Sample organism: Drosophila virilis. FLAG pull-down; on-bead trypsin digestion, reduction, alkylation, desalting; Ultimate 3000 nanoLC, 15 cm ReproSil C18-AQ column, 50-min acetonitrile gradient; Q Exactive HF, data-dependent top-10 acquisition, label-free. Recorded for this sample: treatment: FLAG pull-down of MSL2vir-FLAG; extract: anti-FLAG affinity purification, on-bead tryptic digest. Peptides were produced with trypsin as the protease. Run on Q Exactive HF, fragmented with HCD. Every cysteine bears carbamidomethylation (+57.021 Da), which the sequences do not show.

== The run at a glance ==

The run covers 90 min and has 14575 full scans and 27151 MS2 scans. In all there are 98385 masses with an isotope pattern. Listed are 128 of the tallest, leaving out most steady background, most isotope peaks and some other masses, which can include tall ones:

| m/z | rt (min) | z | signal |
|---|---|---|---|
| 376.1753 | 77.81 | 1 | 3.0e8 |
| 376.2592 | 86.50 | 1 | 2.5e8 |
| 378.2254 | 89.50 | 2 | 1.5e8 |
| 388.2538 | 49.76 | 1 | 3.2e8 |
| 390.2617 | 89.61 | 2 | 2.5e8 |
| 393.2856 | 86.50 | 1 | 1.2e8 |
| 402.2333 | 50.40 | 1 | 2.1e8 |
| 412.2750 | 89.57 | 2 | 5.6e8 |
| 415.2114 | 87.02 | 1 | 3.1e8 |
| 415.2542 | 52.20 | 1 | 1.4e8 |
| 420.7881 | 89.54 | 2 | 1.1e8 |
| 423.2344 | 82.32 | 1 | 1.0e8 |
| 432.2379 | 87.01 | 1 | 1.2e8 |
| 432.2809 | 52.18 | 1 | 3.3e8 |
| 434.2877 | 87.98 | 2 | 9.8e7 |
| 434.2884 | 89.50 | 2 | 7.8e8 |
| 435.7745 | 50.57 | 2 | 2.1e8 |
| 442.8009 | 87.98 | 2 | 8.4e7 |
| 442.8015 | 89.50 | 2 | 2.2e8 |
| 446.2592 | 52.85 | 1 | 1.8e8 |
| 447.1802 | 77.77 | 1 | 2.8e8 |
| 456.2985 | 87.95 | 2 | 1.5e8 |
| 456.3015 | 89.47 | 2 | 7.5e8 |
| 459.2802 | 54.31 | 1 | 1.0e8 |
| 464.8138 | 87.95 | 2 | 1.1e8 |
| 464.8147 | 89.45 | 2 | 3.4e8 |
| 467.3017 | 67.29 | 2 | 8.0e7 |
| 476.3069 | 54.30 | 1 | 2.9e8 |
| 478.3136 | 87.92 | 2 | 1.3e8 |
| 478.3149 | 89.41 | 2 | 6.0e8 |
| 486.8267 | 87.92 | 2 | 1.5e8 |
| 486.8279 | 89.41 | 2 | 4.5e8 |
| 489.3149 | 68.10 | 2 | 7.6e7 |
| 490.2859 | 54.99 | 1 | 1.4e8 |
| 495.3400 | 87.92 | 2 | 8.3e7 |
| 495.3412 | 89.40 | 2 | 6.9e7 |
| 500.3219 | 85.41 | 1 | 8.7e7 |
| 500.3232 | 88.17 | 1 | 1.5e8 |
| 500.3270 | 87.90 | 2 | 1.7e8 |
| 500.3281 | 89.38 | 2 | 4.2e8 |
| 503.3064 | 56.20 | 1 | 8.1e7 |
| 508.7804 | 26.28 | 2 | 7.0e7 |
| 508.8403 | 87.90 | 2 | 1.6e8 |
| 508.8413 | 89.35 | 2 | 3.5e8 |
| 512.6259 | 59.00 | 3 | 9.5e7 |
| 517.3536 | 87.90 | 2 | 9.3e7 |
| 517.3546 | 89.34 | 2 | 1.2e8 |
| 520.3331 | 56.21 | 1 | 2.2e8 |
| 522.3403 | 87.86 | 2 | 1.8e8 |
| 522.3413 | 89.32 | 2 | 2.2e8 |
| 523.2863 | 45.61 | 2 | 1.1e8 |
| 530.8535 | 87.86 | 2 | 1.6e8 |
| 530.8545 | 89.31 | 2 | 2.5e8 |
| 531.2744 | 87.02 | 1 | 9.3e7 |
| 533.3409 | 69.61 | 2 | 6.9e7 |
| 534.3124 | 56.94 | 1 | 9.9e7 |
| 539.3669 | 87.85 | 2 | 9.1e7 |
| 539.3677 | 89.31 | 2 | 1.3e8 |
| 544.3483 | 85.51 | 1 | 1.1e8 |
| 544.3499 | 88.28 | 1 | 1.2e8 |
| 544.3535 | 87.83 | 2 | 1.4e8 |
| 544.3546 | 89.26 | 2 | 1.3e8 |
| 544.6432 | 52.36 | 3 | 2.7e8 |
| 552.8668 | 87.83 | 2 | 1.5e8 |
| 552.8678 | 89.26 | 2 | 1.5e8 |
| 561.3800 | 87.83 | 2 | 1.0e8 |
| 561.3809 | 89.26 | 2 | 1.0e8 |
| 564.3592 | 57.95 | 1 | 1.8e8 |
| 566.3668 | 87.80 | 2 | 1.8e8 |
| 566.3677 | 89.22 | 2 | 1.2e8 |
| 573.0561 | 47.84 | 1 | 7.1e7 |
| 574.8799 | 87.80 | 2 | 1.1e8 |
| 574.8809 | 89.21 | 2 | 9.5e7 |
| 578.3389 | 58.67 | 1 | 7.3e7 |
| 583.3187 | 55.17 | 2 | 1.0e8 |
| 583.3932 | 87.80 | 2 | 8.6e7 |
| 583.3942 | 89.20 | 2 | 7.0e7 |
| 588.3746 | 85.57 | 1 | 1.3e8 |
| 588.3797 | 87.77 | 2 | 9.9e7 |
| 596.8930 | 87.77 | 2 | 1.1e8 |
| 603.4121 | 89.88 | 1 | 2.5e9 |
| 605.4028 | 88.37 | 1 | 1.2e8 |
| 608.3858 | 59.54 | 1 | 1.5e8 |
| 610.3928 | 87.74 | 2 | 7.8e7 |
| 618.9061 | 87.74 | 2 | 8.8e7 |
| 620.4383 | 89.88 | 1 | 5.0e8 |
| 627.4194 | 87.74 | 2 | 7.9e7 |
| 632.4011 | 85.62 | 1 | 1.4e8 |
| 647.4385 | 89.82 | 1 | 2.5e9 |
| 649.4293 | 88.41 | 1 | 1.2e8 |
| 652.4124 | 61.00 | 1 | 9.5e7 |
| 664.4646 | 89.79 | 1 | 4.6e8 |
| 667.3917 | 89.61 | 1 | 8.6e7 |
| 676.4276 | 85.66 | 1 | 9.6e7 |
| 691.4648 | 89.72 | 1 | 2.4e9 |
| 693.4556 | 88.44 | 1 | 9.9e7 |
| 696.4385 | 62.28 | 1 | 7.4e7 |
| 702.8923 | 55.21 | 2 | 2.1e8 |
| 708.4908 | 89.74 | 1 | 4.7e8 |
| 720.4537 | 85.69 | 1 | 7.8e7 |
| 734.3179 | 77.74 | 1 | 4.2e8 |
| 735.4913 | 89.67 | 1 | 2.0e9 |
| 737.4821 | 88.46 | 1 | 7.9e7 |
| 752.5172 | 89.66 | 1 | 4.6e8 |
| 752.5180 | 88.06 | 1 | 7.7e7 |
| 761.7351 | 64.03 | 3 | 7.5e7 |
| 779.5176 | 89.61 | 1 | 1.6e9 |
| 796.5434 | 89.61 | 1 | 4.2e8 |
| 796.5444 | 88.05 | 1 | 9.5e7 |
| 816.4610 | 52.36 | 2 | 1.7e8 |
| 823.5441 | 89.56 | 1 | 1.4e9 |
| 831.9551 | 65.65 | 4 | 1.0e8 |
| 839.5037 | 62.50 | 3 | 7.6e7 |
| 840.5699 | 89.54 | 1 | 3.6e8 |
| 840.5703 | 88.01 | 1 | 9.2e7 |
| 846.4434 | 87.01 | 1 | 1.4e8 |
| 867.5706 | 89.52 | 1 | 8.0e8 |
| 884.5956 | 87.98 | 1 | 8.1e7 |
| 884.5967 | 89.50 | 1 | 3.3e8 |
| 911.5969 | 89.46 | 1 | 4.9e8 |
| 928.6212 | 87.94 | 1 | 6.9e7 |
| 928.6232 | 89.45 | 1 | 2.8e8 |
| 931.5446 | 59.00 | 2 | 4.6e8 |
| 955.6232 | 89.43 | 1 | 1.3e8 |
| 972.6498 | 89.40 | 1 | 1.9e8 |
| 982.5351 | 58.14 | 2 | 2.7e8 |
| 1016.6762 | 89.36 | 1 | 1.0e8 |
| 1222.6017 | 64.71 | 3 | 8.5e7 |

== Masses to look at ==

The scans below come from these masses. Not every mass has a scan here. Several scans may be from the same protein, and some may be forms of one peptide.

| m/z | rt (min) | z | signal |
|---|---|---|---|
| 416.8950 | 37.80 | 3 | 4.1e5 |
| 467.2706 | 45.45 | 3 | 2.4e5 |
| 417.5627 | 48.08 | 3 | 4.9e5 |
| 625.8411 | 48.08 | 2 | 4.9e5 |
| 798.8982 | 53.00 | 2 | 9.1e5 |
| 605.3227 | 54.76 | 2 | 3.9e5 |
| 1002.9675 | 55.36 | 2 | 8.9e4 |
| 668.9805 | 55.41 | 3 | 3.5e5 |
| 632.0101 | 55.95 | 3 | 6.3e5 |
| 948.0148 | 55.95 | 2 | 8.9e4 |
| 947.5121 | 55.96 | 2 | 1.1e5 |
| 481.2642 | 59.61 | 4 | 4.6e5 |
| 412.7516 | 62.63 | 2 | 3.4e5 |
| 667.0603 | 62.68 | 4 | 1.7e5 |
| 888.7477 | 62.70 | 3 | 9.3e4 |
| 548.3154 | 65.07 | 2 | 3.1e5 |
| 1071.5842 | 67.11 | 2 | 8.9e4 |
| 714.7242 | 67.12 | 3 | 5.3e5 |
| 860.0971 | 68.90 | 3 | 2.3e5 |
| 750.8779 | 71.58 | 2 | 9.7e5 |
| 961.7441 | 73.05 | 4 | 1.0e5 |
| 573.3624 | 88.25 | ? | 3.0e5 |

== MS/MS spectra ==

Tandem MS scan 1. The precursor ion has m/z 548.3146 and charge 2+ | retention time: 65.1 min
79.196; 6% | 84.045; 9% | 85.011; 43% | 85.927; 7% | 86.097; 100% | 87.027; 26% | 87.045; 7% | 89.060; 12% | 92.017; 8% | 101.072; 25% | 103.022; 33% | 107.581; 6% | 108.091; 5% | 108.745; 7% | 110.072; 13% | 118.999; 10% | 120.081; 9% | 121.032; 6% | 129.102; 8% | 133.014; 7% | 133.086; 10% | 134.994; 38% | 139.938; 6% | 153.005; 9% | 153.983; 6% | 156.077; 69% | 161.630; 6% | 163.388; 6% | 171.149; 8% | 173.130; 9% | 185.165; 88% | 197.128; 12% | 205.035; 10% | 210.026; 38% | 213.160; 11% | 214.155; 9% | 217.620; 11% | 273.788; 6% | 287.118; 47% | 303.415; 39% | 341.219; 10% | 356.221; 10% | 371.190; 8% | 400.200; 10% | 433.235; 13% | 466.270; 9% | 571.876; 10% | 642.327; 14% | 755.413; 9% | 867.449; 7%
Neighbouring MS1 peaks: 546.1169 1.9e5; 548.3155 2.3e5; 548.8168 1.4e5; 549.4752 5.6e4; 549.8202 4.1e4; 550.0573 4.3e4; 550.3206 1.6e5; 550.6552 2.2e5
Assignments:
156.08	y1 +H
287.12	y2 +M
400.20	y3 +L
642.33	y5 +EI
755.41	y6 +L
213.16	b2 +LV
341.22	b3 +Q
433.24	y7-H2O^2
185.17	a2
356.22	int. LEI
371.19	int. QLE
84.05	E-H2O immonium
86.10	L/I immonium
101.07	Q immonium
110.07	H immonium
Match: LVQLEILMH - 0.99
Source protein: Nuclear pore protein (Dvir\GJ19033, B4M326)

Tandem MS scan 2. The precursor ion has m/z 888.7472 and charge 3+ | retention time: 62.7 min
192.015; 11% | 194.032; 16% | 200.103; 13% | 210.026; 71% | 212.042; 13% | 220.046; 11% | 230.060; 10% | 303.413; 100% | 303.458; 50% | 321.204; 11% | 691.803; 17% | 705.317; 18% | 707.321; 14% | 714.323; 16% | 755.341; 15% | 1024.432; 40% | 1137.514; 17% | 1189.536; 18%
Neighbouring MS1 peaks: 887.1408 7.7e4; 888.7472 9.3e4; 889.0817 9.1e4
Assignments:
707.32	y6
1024.43	y8 +WM
1137.51	y9 +L
1189.54	b9
714.32	b11^2 +HT
705.32	b11-H2O^2
755.34	b12-NH3^2
Match: QSYVNRDYYHTVLWMNEAMSR with an M+1 precursor - 0.90
Source protein: procollagen-proline 4-dioxygenase (Dvir\GJ24502, B4LYM5)

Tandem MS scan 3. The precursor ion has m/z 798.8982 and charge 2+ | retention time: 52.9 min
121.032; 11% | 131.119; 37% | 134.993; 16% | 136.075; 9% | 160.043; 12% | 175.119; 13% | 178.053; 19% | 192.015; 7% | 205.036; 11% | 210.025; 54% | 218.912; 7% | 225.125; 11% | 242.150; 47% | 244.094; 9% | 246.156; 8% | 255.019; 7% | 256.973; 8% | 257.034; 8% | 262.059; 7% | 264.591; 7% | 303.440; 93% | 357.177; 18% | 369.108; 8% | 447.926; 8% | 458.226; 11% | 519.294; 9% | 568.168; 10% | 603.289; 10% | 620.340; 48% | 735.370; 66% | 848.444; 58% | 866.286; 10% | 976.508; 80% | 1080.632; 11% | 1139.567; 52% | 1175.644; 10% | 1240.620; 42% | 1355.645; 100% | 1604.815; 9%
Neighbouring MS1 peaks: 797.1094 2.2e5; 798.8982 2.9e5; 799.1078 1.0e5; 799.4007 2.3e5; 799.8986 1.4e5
Assignments:
175.12	y1 +R
246.16	y2 +A
519.29	y5 +SSV
620.34	y6 +T
735.37	y7 +D
848.44	y8 +L
976.51	y9 +Q
1139.57	y10 +Y
1240.62	y11 +T
1355.65	y12 +D
242.15	b2 +LQ
357.18	b3 +D
458.23	b4 +T
225.13	b2-NH3
244.09	int. QD
136.08	Y immonium
Match: LQDTYQLDTSSVAR - 0.99
Source protein: procollagen-proline 4-dioxygenase (Dvir\GJ24502, B4LYM5)

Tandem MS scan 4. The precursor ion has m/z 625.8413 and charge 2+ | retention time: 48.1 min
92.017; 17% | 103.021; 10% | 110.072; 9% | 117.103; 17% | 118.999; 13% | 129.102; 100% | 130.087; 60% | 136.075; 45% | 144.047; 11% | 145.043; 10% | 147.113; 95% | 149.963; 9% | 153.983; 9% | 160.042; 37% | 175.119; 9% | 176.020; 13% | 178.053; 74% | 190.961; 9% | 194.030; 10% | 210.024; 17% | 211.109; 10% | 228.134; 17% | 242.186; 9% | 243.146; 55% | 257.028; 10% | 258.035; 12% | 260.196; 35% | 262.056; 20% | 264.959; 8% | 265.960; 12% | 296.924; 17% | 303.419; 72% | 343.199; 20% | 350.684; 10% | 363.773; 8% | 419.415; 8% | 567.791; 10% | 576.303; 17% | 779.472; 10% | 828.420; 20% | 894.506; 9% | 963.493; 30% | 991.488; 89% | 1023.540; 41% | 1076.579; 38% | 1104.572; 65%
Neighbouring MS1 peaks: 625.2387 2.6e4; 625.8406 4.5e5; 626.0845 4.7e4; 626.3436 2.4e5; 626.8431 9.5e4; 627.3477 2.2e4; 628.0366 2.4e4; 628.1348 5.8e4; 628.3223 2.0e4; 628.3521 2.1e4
Assignments:
147.11	y1 +K
260.20	y2 +L
779.47	y6
894.51	y7 +D
1023.54	y8 +E
576.30	y9^2 +Q
228.13	b2 +VQ
828.42	b7
991.49	b8 +Y
1104.57	b9 +L
129.10	y1-H2O
130.09	y1-NH3
242.19	y2-H2O
567.79	y9-NH3^2
211.11	b2-NH3
963.49	a8
1076.58	a9
136.08	Y immonium
Match: VQEDRLSYLK - 0.99
Source protein: procollagen-proline 4-dioxygenase (Dvir\GJ24502, B4LYM5)

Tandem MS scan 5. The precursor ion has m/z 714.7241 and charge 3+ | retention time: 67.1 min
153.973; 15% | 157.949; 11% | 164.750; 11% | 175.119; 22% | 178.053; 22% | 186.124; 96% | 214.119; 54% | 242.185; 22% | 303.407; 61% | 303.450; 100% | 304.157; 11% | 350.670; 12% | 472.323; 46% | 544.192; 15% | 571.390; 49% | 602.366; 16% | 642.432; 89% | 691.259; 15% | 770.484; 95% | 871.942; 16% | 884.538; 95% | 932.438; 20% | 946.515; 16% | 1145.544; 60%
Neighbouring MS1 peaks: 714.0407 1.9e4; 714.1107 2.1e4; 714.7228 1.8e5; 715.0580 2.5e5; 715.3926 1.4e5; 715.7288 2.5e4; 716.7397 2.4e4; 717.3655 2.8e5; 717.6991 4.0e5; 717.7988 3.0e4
Assignments:
175.12	y1 +R
472.32	y4 +ALL
571.39	y5 +V
642.43	y6 +A
770.48	y8 +GA
884.54	y9 +N
214.12	b2 +NV
602.37	b5 +LKF
1145.54	b10
186.12	a2
242.19	int. LK
544.19	int. PSDED
Match: NVLKFPSDEDLNGAAVALLR - 0.90
Source protein: procollagen-proline 4-dioxygenase (Dvir\GJ24502, B4LYM5)

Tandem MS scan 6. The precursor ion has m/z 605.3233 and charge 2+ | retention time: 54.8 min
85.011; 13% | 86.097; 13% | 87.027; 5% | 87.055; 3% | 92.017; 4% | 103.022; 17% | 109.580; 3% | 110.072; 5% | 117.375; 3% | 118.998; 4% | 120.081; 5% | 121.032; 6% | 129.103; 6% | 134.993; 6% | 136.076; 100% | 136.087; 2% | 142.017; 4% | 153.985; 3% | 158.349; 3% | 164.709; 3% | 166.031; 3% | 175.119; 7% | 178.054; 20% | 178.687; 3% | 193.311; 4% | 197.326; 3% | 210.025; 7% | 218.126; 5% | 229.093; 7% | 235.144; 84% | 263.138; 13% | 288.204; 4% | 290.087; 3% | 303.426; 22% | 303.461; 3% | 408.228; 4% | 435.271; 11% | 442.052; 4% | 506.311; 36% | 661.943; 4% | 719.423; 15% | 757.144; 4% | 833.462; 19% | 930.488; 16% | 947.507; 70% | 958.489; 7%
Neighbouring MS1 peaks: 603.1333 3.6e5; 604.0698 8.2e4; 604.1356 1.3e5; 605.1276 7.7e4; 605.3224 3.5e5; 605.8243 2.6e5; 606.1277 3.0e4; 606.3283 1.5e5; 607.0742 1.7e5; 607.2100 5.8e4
Assignments:
175.12	y1 +R
288.20	y2 +L
435.27	y3 +F
506.31	y4 +A
719.42	y6 +NV
833.46	y7 +N
947.51	y8 +N
263.14	b2 +YV
930.49	y8-NH3
235.14	a2
229.09	int. NN
86.10	L/I immonium
87.06	N immonium
120.08	F immonium
136.08	Y immonium
Match: YVNNNVAFLR - 0.99
Source protein: procollagen-proline 4-dioxygenase (Dvir\GJ24502, B4LYM5)

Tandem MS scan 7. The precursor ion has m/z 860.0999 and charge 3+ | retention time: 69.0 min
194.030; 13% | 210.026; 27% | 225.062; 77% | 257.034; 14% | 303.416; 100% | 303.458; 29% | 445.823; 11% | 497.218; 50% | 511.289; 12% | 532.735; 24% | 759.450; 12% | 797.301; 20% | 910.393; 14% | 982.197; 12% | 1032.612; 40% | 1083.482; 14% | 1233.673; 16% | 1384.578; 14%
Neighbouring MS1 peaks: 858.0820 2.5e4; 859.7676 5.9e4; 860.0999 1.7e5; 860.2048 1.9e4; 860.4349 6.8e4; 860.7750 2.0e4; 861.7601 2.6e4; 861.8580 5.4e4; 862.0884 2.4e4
Assignments:
1032.61	y9
1233.67	y11 +SN
797.30	b8
910.39	b9 +I
497.22	b10-H2O^2
532.74	b11-H2O^2
Match: EHADAASDITAYVSNPINAYLLTK with an M+1 precursor - 0.60
Source protein: procollagen-proline 4-dioxygenase (Dvir\GJ24502, B4LYM5), if the peptide is right

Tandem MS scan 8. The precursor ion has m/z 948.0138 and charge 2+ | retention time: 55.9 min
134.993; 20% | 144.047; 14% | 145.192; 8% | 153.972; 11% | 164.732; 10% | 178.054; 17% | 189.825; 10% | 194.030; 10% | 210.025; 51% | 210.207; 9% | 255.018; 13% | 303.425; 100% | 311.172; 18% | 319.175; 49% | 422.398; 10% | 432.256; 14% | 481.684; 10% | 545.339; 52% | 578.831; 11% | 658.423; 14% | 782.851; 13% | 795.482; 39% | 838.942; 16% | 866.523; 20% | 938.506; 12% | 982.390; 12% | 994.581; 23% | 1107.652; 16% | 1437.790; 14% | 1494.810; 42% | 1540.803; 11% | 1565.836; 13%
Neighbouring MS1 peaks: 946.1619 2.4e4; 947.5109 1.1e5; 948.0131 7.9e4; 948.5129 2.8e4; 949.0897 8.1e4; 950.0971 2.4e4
Assignments:
319.18	y3 +GSR
432.26	y4 +L
545.34	y5 +L
658.42	y6 +I
795.48	y7 +H
866.52	y8 +A
994.58	y9 +Q
1107.65	y10 +L
1437.79	y13 +TND
1494.81	y14 +G
1565.84	y15 +A
838.94	y16-NH3^2
311.17	b3-H2O
938.51	parent-H2O^2
Match: VTQAGTNDLQAHILLGSR with an M+1 precursor - 0.99
Source protein: Nuclear pore protein (Dvir\GJ19033, B4M326)

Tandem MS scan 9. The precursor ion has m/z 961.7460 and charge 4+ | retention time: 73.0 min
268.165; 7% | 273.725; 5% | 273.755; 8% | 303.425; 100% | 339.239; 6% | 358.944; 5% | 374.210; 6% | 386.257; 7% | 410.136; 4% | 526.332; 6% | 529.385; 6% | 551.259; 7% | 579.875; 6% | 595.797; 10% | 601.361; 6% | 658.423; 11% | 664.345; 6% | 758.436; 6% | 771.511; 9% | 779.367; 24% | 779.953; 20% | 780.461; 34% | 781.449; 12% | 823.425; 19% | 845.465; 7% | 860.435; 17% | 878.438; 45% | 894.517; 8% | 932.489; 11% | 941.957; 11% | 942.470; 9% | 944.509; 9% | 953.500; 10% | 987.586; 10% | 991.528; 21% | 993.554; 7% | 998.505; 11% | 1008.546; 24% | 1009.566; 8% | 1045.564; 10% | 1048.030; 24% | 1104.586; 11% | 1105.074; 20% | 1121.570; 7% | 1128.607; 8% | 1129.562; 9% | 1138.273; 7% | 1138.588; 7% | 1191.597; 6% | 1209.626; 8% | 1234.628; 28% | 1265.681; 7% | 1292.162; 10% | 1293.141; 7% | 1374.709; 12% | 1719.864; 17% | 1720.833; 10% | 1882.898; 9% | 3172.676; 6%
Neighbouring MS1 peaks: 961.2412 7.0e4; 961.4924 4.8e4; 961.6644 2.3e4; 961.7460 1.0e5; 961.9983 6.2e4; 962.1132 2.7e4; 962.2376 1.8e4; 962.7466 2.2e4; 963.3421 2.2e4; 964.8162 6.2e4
Assignments:
529.39	y4
658.42	y5 +E
771.51	y6 +I
386.26	y6^2
987.59	y8 +SE
1265.68	y10 +YD
1719.86	y14
860.44	y14^2
1882.90	y15 +Y
941.96	y15^2
998.51	y16^2 +I
1048.03	y17^2 +V
1104.59	y18^2 +I
1234.63	y20^2 +PY
823.43	y20^3
1292.16	y21^2 +D
894.52	b8
1374.71	b12
1121.57	b19-H2O^2
339.24	int. PLK
374.21	int. PYI
410.14	int. YMD
Match: LAPLKLEEAYMDPYIVIYHDAMYDSEIEIIKR with an M+2 precursor - 0.90
Source protein: procollagen-proline 4-dioxygenase (Dvir\GJ24502, B4LYM5)

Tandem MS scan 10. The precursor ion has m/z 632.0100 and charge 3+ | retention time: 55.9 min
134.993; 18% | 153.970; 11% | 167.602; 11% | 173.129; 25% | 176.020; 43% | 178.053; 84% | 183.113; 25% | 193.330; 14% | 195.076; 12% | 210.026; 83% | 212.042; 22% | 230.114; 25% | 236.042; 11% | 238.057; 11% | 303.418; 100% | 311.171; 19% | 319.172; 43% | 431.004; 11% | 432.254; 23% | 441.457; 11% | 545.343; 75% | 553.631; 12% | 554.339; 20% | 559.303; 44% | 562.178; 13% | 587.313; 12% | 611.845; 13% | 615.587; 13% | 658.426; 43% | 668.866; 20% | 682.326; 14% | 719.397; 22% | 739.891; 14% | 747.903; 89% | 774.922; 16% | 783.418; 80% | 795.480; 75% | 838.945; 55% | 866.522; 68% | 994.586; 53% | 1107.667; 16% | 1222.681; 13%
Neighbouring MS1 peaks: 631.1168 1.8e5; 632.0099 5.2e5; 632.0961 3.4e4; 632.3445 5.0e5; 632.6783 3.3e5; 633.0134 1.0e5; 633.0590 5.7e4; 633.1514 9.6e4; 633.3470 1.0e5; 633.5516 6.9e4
Assignments:
319.17	y3 +GSR
432.25	y4 +L
545.34	y5 +L
658.43	y6 +I
795.48	y7 +H
866.52	y8 +A
994.59	y9 +Q
1107.67	y10 +L
554.34	y10^2
1222.68	y11 +D
611.85	y11^2
668.87	y12^2 +N
719.40	y13^2 +T
747.90	y14^2 +G
783.42	y15^2 +A
774.92	y15-NH3^2
838.95	y16-NH3^2
183.11	b2-H2O
311.17	b3-H2O
173.13	a2
230.11	int. TQ
Match: VTQAGTNDLQAHILLGSR - 0.99
Source protein: Nuclear pore protein (Dvir\GJ19033, B4M326)

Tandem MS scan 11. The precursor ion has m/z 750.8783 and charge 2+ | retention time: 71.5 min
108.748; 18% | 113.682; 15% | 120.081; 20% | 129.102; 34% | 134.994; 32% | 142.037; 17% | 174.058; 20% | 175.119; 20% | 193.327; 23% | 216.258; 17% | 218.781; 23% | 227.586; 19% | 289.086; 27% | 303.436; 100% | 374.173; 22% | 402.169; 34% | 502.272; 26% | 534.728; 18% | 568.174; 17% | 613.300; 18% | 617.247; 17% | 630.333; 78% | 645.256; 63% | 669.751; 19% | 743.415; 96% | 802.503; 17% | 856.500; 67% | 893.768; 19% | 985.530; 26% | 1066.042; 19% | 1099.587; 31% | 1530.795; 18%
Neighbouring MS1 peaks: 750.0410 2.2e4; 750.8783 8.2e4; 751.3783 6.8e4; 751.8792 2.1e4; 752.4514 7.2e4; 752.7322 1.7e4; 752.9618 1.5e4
Assignments:
175.12	y1 +R
502.27	y4 +QAQ
630.33	y5 +Q
743.42	y6 +L
856.50	y7 +L
985.53	y8 +E
1099.59	y9 +N
174.06	b1 +(ac)-M
289.09	b2 +D
402.17	b3 +L
645.26	b5 +NE
613.30	y5-NH3
374.17	a3
Match: (ac)-MDLNELLQQAQR - 0.99
Source protein: Nuclear pore protein (Dvir\GJ19033, B4M326)

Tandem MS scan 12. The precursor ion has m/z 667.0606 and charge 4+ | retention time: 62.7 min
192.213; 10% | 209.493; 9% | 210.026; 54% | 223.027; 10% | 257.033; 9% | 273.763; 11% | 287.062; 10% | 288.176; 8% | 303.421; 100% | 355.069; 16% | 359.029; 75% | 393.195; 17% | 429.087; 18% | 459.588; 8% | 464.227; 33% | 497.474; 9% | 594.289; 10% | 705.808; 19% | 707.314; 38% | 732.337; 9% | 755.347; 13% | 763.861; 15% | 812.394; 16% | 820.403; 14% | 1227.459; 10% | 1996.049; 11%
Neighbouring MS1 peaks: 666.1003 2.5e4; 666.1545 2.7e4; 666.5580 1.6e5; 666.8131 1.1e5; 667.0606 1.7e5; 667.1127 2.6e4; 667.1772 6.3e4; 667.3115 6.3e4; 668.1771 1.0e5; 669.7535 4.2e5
Assignments:
393.20	y3 +MSR
707.31	y6 +NEA
763.86	b12^2
820.40	b13^2 +L
705.81	b11-NH3^2
755.35	b12-NH3^2
Match: QSYVNRDYYHTVLWMNEAMSR with an M+2 precursor - 0.90
Source protein: procollagen-proline 4-dioxygenase (Dvir\GJ24502, B4LYM5)

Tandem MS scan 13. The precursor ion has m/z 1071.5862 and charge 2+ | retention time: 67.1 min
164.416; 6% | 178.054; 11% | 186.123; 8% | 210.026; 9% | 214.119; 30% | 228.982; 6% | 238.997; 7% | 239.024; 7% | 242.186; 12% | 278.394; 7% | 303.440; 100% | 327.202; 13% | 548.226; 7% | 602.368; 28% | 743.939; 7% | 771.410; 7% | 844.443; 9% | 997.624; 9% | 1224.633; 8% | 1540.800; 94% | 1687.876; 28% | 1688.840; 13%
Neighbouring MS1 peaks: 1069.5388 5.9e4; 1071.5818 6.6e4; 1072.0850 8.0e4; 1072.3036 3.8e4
Assignments:
997.62	y10
1540.80	y15
1687.88	y16 +F
844.44	y16^2
214.12	b2 +NV
327.20	b3 +L
602.37	b5 +KF
186.12	a2
242.19	int. LK
Match: NVLKFPSDEDLNGAAVALLR - 0.90
Source protein: procollagen-proline 4-dioxygenase (Dvir\GJ24502, B4LYM5)

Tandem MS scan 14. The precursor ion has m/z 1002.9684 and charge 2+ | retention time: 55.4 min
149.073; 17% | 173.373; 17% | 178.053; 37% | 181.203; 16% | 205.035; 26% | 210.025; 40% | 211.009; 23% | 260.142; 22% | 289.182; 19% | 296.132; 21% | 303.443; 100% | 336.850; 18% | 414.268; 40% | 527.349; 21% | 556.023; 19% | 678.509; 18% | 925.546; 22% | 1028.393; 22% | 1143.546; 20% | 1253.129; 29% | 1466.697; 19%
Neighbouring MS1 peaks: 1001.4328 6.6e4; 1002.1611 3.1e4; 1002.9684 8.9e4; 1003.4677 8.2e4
Assignments:
414.27	y4
527.35	y5 +L
925.55	y9
260.14	b2 +MK
Match: MKGDDGTDEMPVSDLPVAK - 0.60
Source protein: procollagen-proline 4-dioxygenase (Dvir\GJ24502, B4LYM5), if the peptide is right

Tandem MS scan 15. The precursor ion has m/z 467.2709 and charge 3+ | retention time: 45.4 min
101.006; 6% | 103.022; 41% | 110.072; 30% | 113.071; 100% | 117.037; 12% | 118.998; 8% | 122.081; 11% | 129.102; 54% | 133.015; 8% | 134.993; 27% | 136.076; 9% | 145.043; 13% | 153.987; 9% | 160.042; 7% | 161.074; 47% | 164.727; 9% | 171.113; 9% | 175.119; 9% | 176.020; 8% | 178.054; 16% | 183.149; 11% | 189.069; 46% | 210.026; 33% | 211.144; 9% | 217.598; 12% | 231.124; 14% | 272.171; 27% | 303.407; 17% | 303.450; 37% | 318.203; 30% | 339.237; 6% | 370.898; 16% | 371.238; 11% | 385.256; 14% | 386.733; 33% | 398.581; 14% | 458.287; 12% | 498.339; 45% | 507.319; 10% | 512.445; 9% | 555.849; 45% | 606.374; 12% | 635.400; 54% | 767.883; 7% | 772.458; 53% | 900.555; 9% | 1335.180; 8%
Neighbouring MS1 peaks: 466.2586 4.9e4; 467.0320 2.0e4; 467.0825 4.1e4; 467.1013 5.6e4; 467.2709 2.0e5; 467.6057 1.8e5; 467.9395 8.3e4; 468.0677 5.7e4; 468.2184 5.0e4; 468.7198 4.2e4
Assignments:
175.12	y1 +R
272.17	y2 +P
385.26	y3 +I
498.34	y4 +L
635.40	y5 +H
318.20	y5^2
772.46	y6 +H
386.73	y6^2
900.56	y7 +K
507.32	y8^2 +L
555.85	y9^2 +P
370.90	y9^3
606.37	y10^2 +T
189.07	b2 +GM
161.07	a2
183.15	int. PL-CO
211.14	int. PL
339.24	int. PLK
110.07	H immonium
Match: GMTPLKHHLIPR - 0.99
Source protein: Uncharacterized protein, isoform C (Dvir\GJ12621, A0A0Q9WI34)

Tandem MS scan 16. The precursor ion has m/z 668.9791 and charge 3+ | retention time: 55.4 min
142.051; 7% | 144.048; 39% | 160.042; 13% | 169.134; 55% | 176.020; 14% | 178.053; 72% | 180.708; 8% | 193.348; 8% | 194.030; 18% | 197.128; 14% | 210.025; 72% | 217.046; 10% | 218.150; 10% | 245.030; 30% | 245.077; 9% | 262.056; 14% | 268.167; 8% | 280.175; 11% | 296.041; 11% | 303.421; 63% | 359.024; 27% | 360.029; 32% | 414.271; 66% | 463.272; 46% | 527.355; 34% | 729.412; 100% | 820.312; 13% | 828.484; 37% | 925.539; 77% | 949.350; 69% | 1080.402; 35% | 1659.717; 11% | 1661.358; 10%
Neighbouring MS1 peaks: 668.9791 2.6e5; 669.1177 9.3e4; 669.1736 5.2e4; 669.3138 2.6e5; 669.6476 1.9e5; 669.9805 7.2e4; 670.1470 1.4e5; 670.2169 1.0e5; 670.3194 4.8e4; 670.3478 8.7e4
Assignments:
218.15	y2 +AK
414.27	y4 +PV
527.36	y5 +L
729.41	y7 +SD
828.48	y8 +V
925.54	y9 +P
463.27	y9^2
820.31	b8
949.35	b9 +E
1080.40	b10 +M
169.13	int. PV-CO
197.13	int. PV
245.08	int. DE
268.17	int. PVA
Match: MKGDDGTDEMPVSDLPVAK - 0.90
Source protein: procollagen-proline 4-dioxygenase (Dvir\GJ24502, B4LYM5)

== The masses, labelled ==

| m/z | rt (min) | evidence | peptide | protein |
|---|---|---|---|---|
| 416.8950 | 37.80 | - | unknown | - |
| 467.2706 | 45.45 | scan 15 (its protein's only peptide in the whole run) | GMTPLKHHLIPR | Uncharacterized protein, isoform C (A0A0Q9WI34) (rests on one peptide) |
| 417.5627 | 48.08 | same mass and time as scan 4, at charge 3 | VQEDRLSYLK | procollagen-proline 4-dioxygenase (B4LYM5) |
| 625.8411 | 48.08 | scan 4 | VQEDRLSYLK | procollagen-proline 4-dioxygenase (B4LYM5) |
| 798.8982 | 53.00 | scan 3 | LQDTYQLDTSSVAR | procollagen-proline 4-dioxygenase (B4LYM5) |
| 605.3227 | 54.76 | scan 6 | YVNNNVAFLR | procollagen-proline 4-dioxygenase (B4LYM5) |
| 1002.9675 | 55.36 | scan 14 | MKGDDGTDEMPVSDLPVAK (uncertain) | procollagen-proline 4-dioxygenase (B4LYM5), if the peptide is right |
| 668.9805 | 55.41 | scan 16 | MKGDDGTDEMPVSDLPVAK | procollagen-proline 4-dioxygenase (B4LYM5) |
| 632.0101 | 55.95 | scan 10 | VTQAGTNDLQAHILLGSR | Nuclear pore protein (B4M326) |
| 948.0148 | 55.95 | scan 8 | VTQAGTNDLQAHILLGSR with an M+1 precursor | Nuclear pore protein (B4M326) |
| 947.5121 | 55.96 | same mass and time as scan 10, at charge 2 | VTQAGTNDLQAHILLGSR | Nuclear pore protein (B4M326) |
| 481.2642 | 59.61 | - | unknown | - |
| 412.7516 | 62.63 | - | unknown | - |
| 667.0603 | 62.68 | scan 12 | QSYVNRDYYHTVLWMNEAMSR with an M+2 precursor | procollagen-proline 4-dioxygenase (B4LYM5) |
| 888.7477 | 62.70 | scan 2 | QSYVNRDYYHTVLWMNEAMSR with an M+1 precursor | procollagen-proline 4-dioxygenase (B4LYM5) |
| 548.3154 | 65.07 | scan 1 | LVQLEILMH | Nuclear pore protein (B4M326) |
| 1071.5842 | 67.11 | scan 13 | NVLKFPSDEDLNGAAVALLR | procollagen-proline 4-dioxygenase (B4LYM5) |
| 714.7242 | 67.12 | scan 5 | NVLKFPSDEDLNGAAVALLR | procollagen-proline 4-dioxygenase (B4LYM5) |
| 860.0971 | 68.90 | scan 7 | EHADAASDITAYVSNPINAYLLTK with an M+1 precursor (uncertain) | procollagen-proline 4-dioxygenase (B4LYM5), if the peptide is right |
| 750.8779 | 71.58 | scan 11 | (ac)-MDLNELLQQAQR | Nuclear pore protein (B4M326) |
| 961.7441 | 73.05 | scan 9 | LAPLKLEEAYMDPYIVIYHDAMYDSEIEIIKR with an M+2 precursor | procollagen-proline 4-dioxygenase (B4LYM5) |
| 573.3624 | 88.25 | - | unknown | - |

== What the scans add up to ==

- Scans 1, 8, 10 and 11: 3 peptides of Nuclear pore protein (Dvir\GJ19033, B4M326). These scans cover residues 1-12, 44-61 and 842-850 of its 850 residues.
- Scans 2, 3, 4, 5, 6, 9, 12, 13 and 16: 7 peptides of procollagen-proline 4-dioxygenase (Dvir\GJ24502, B4LYM5). These scans cover residues 54-63, 125-158, 181-201, 272-290 and 326-367 of its 552 residues. Scans 7 and 14 may belong here too.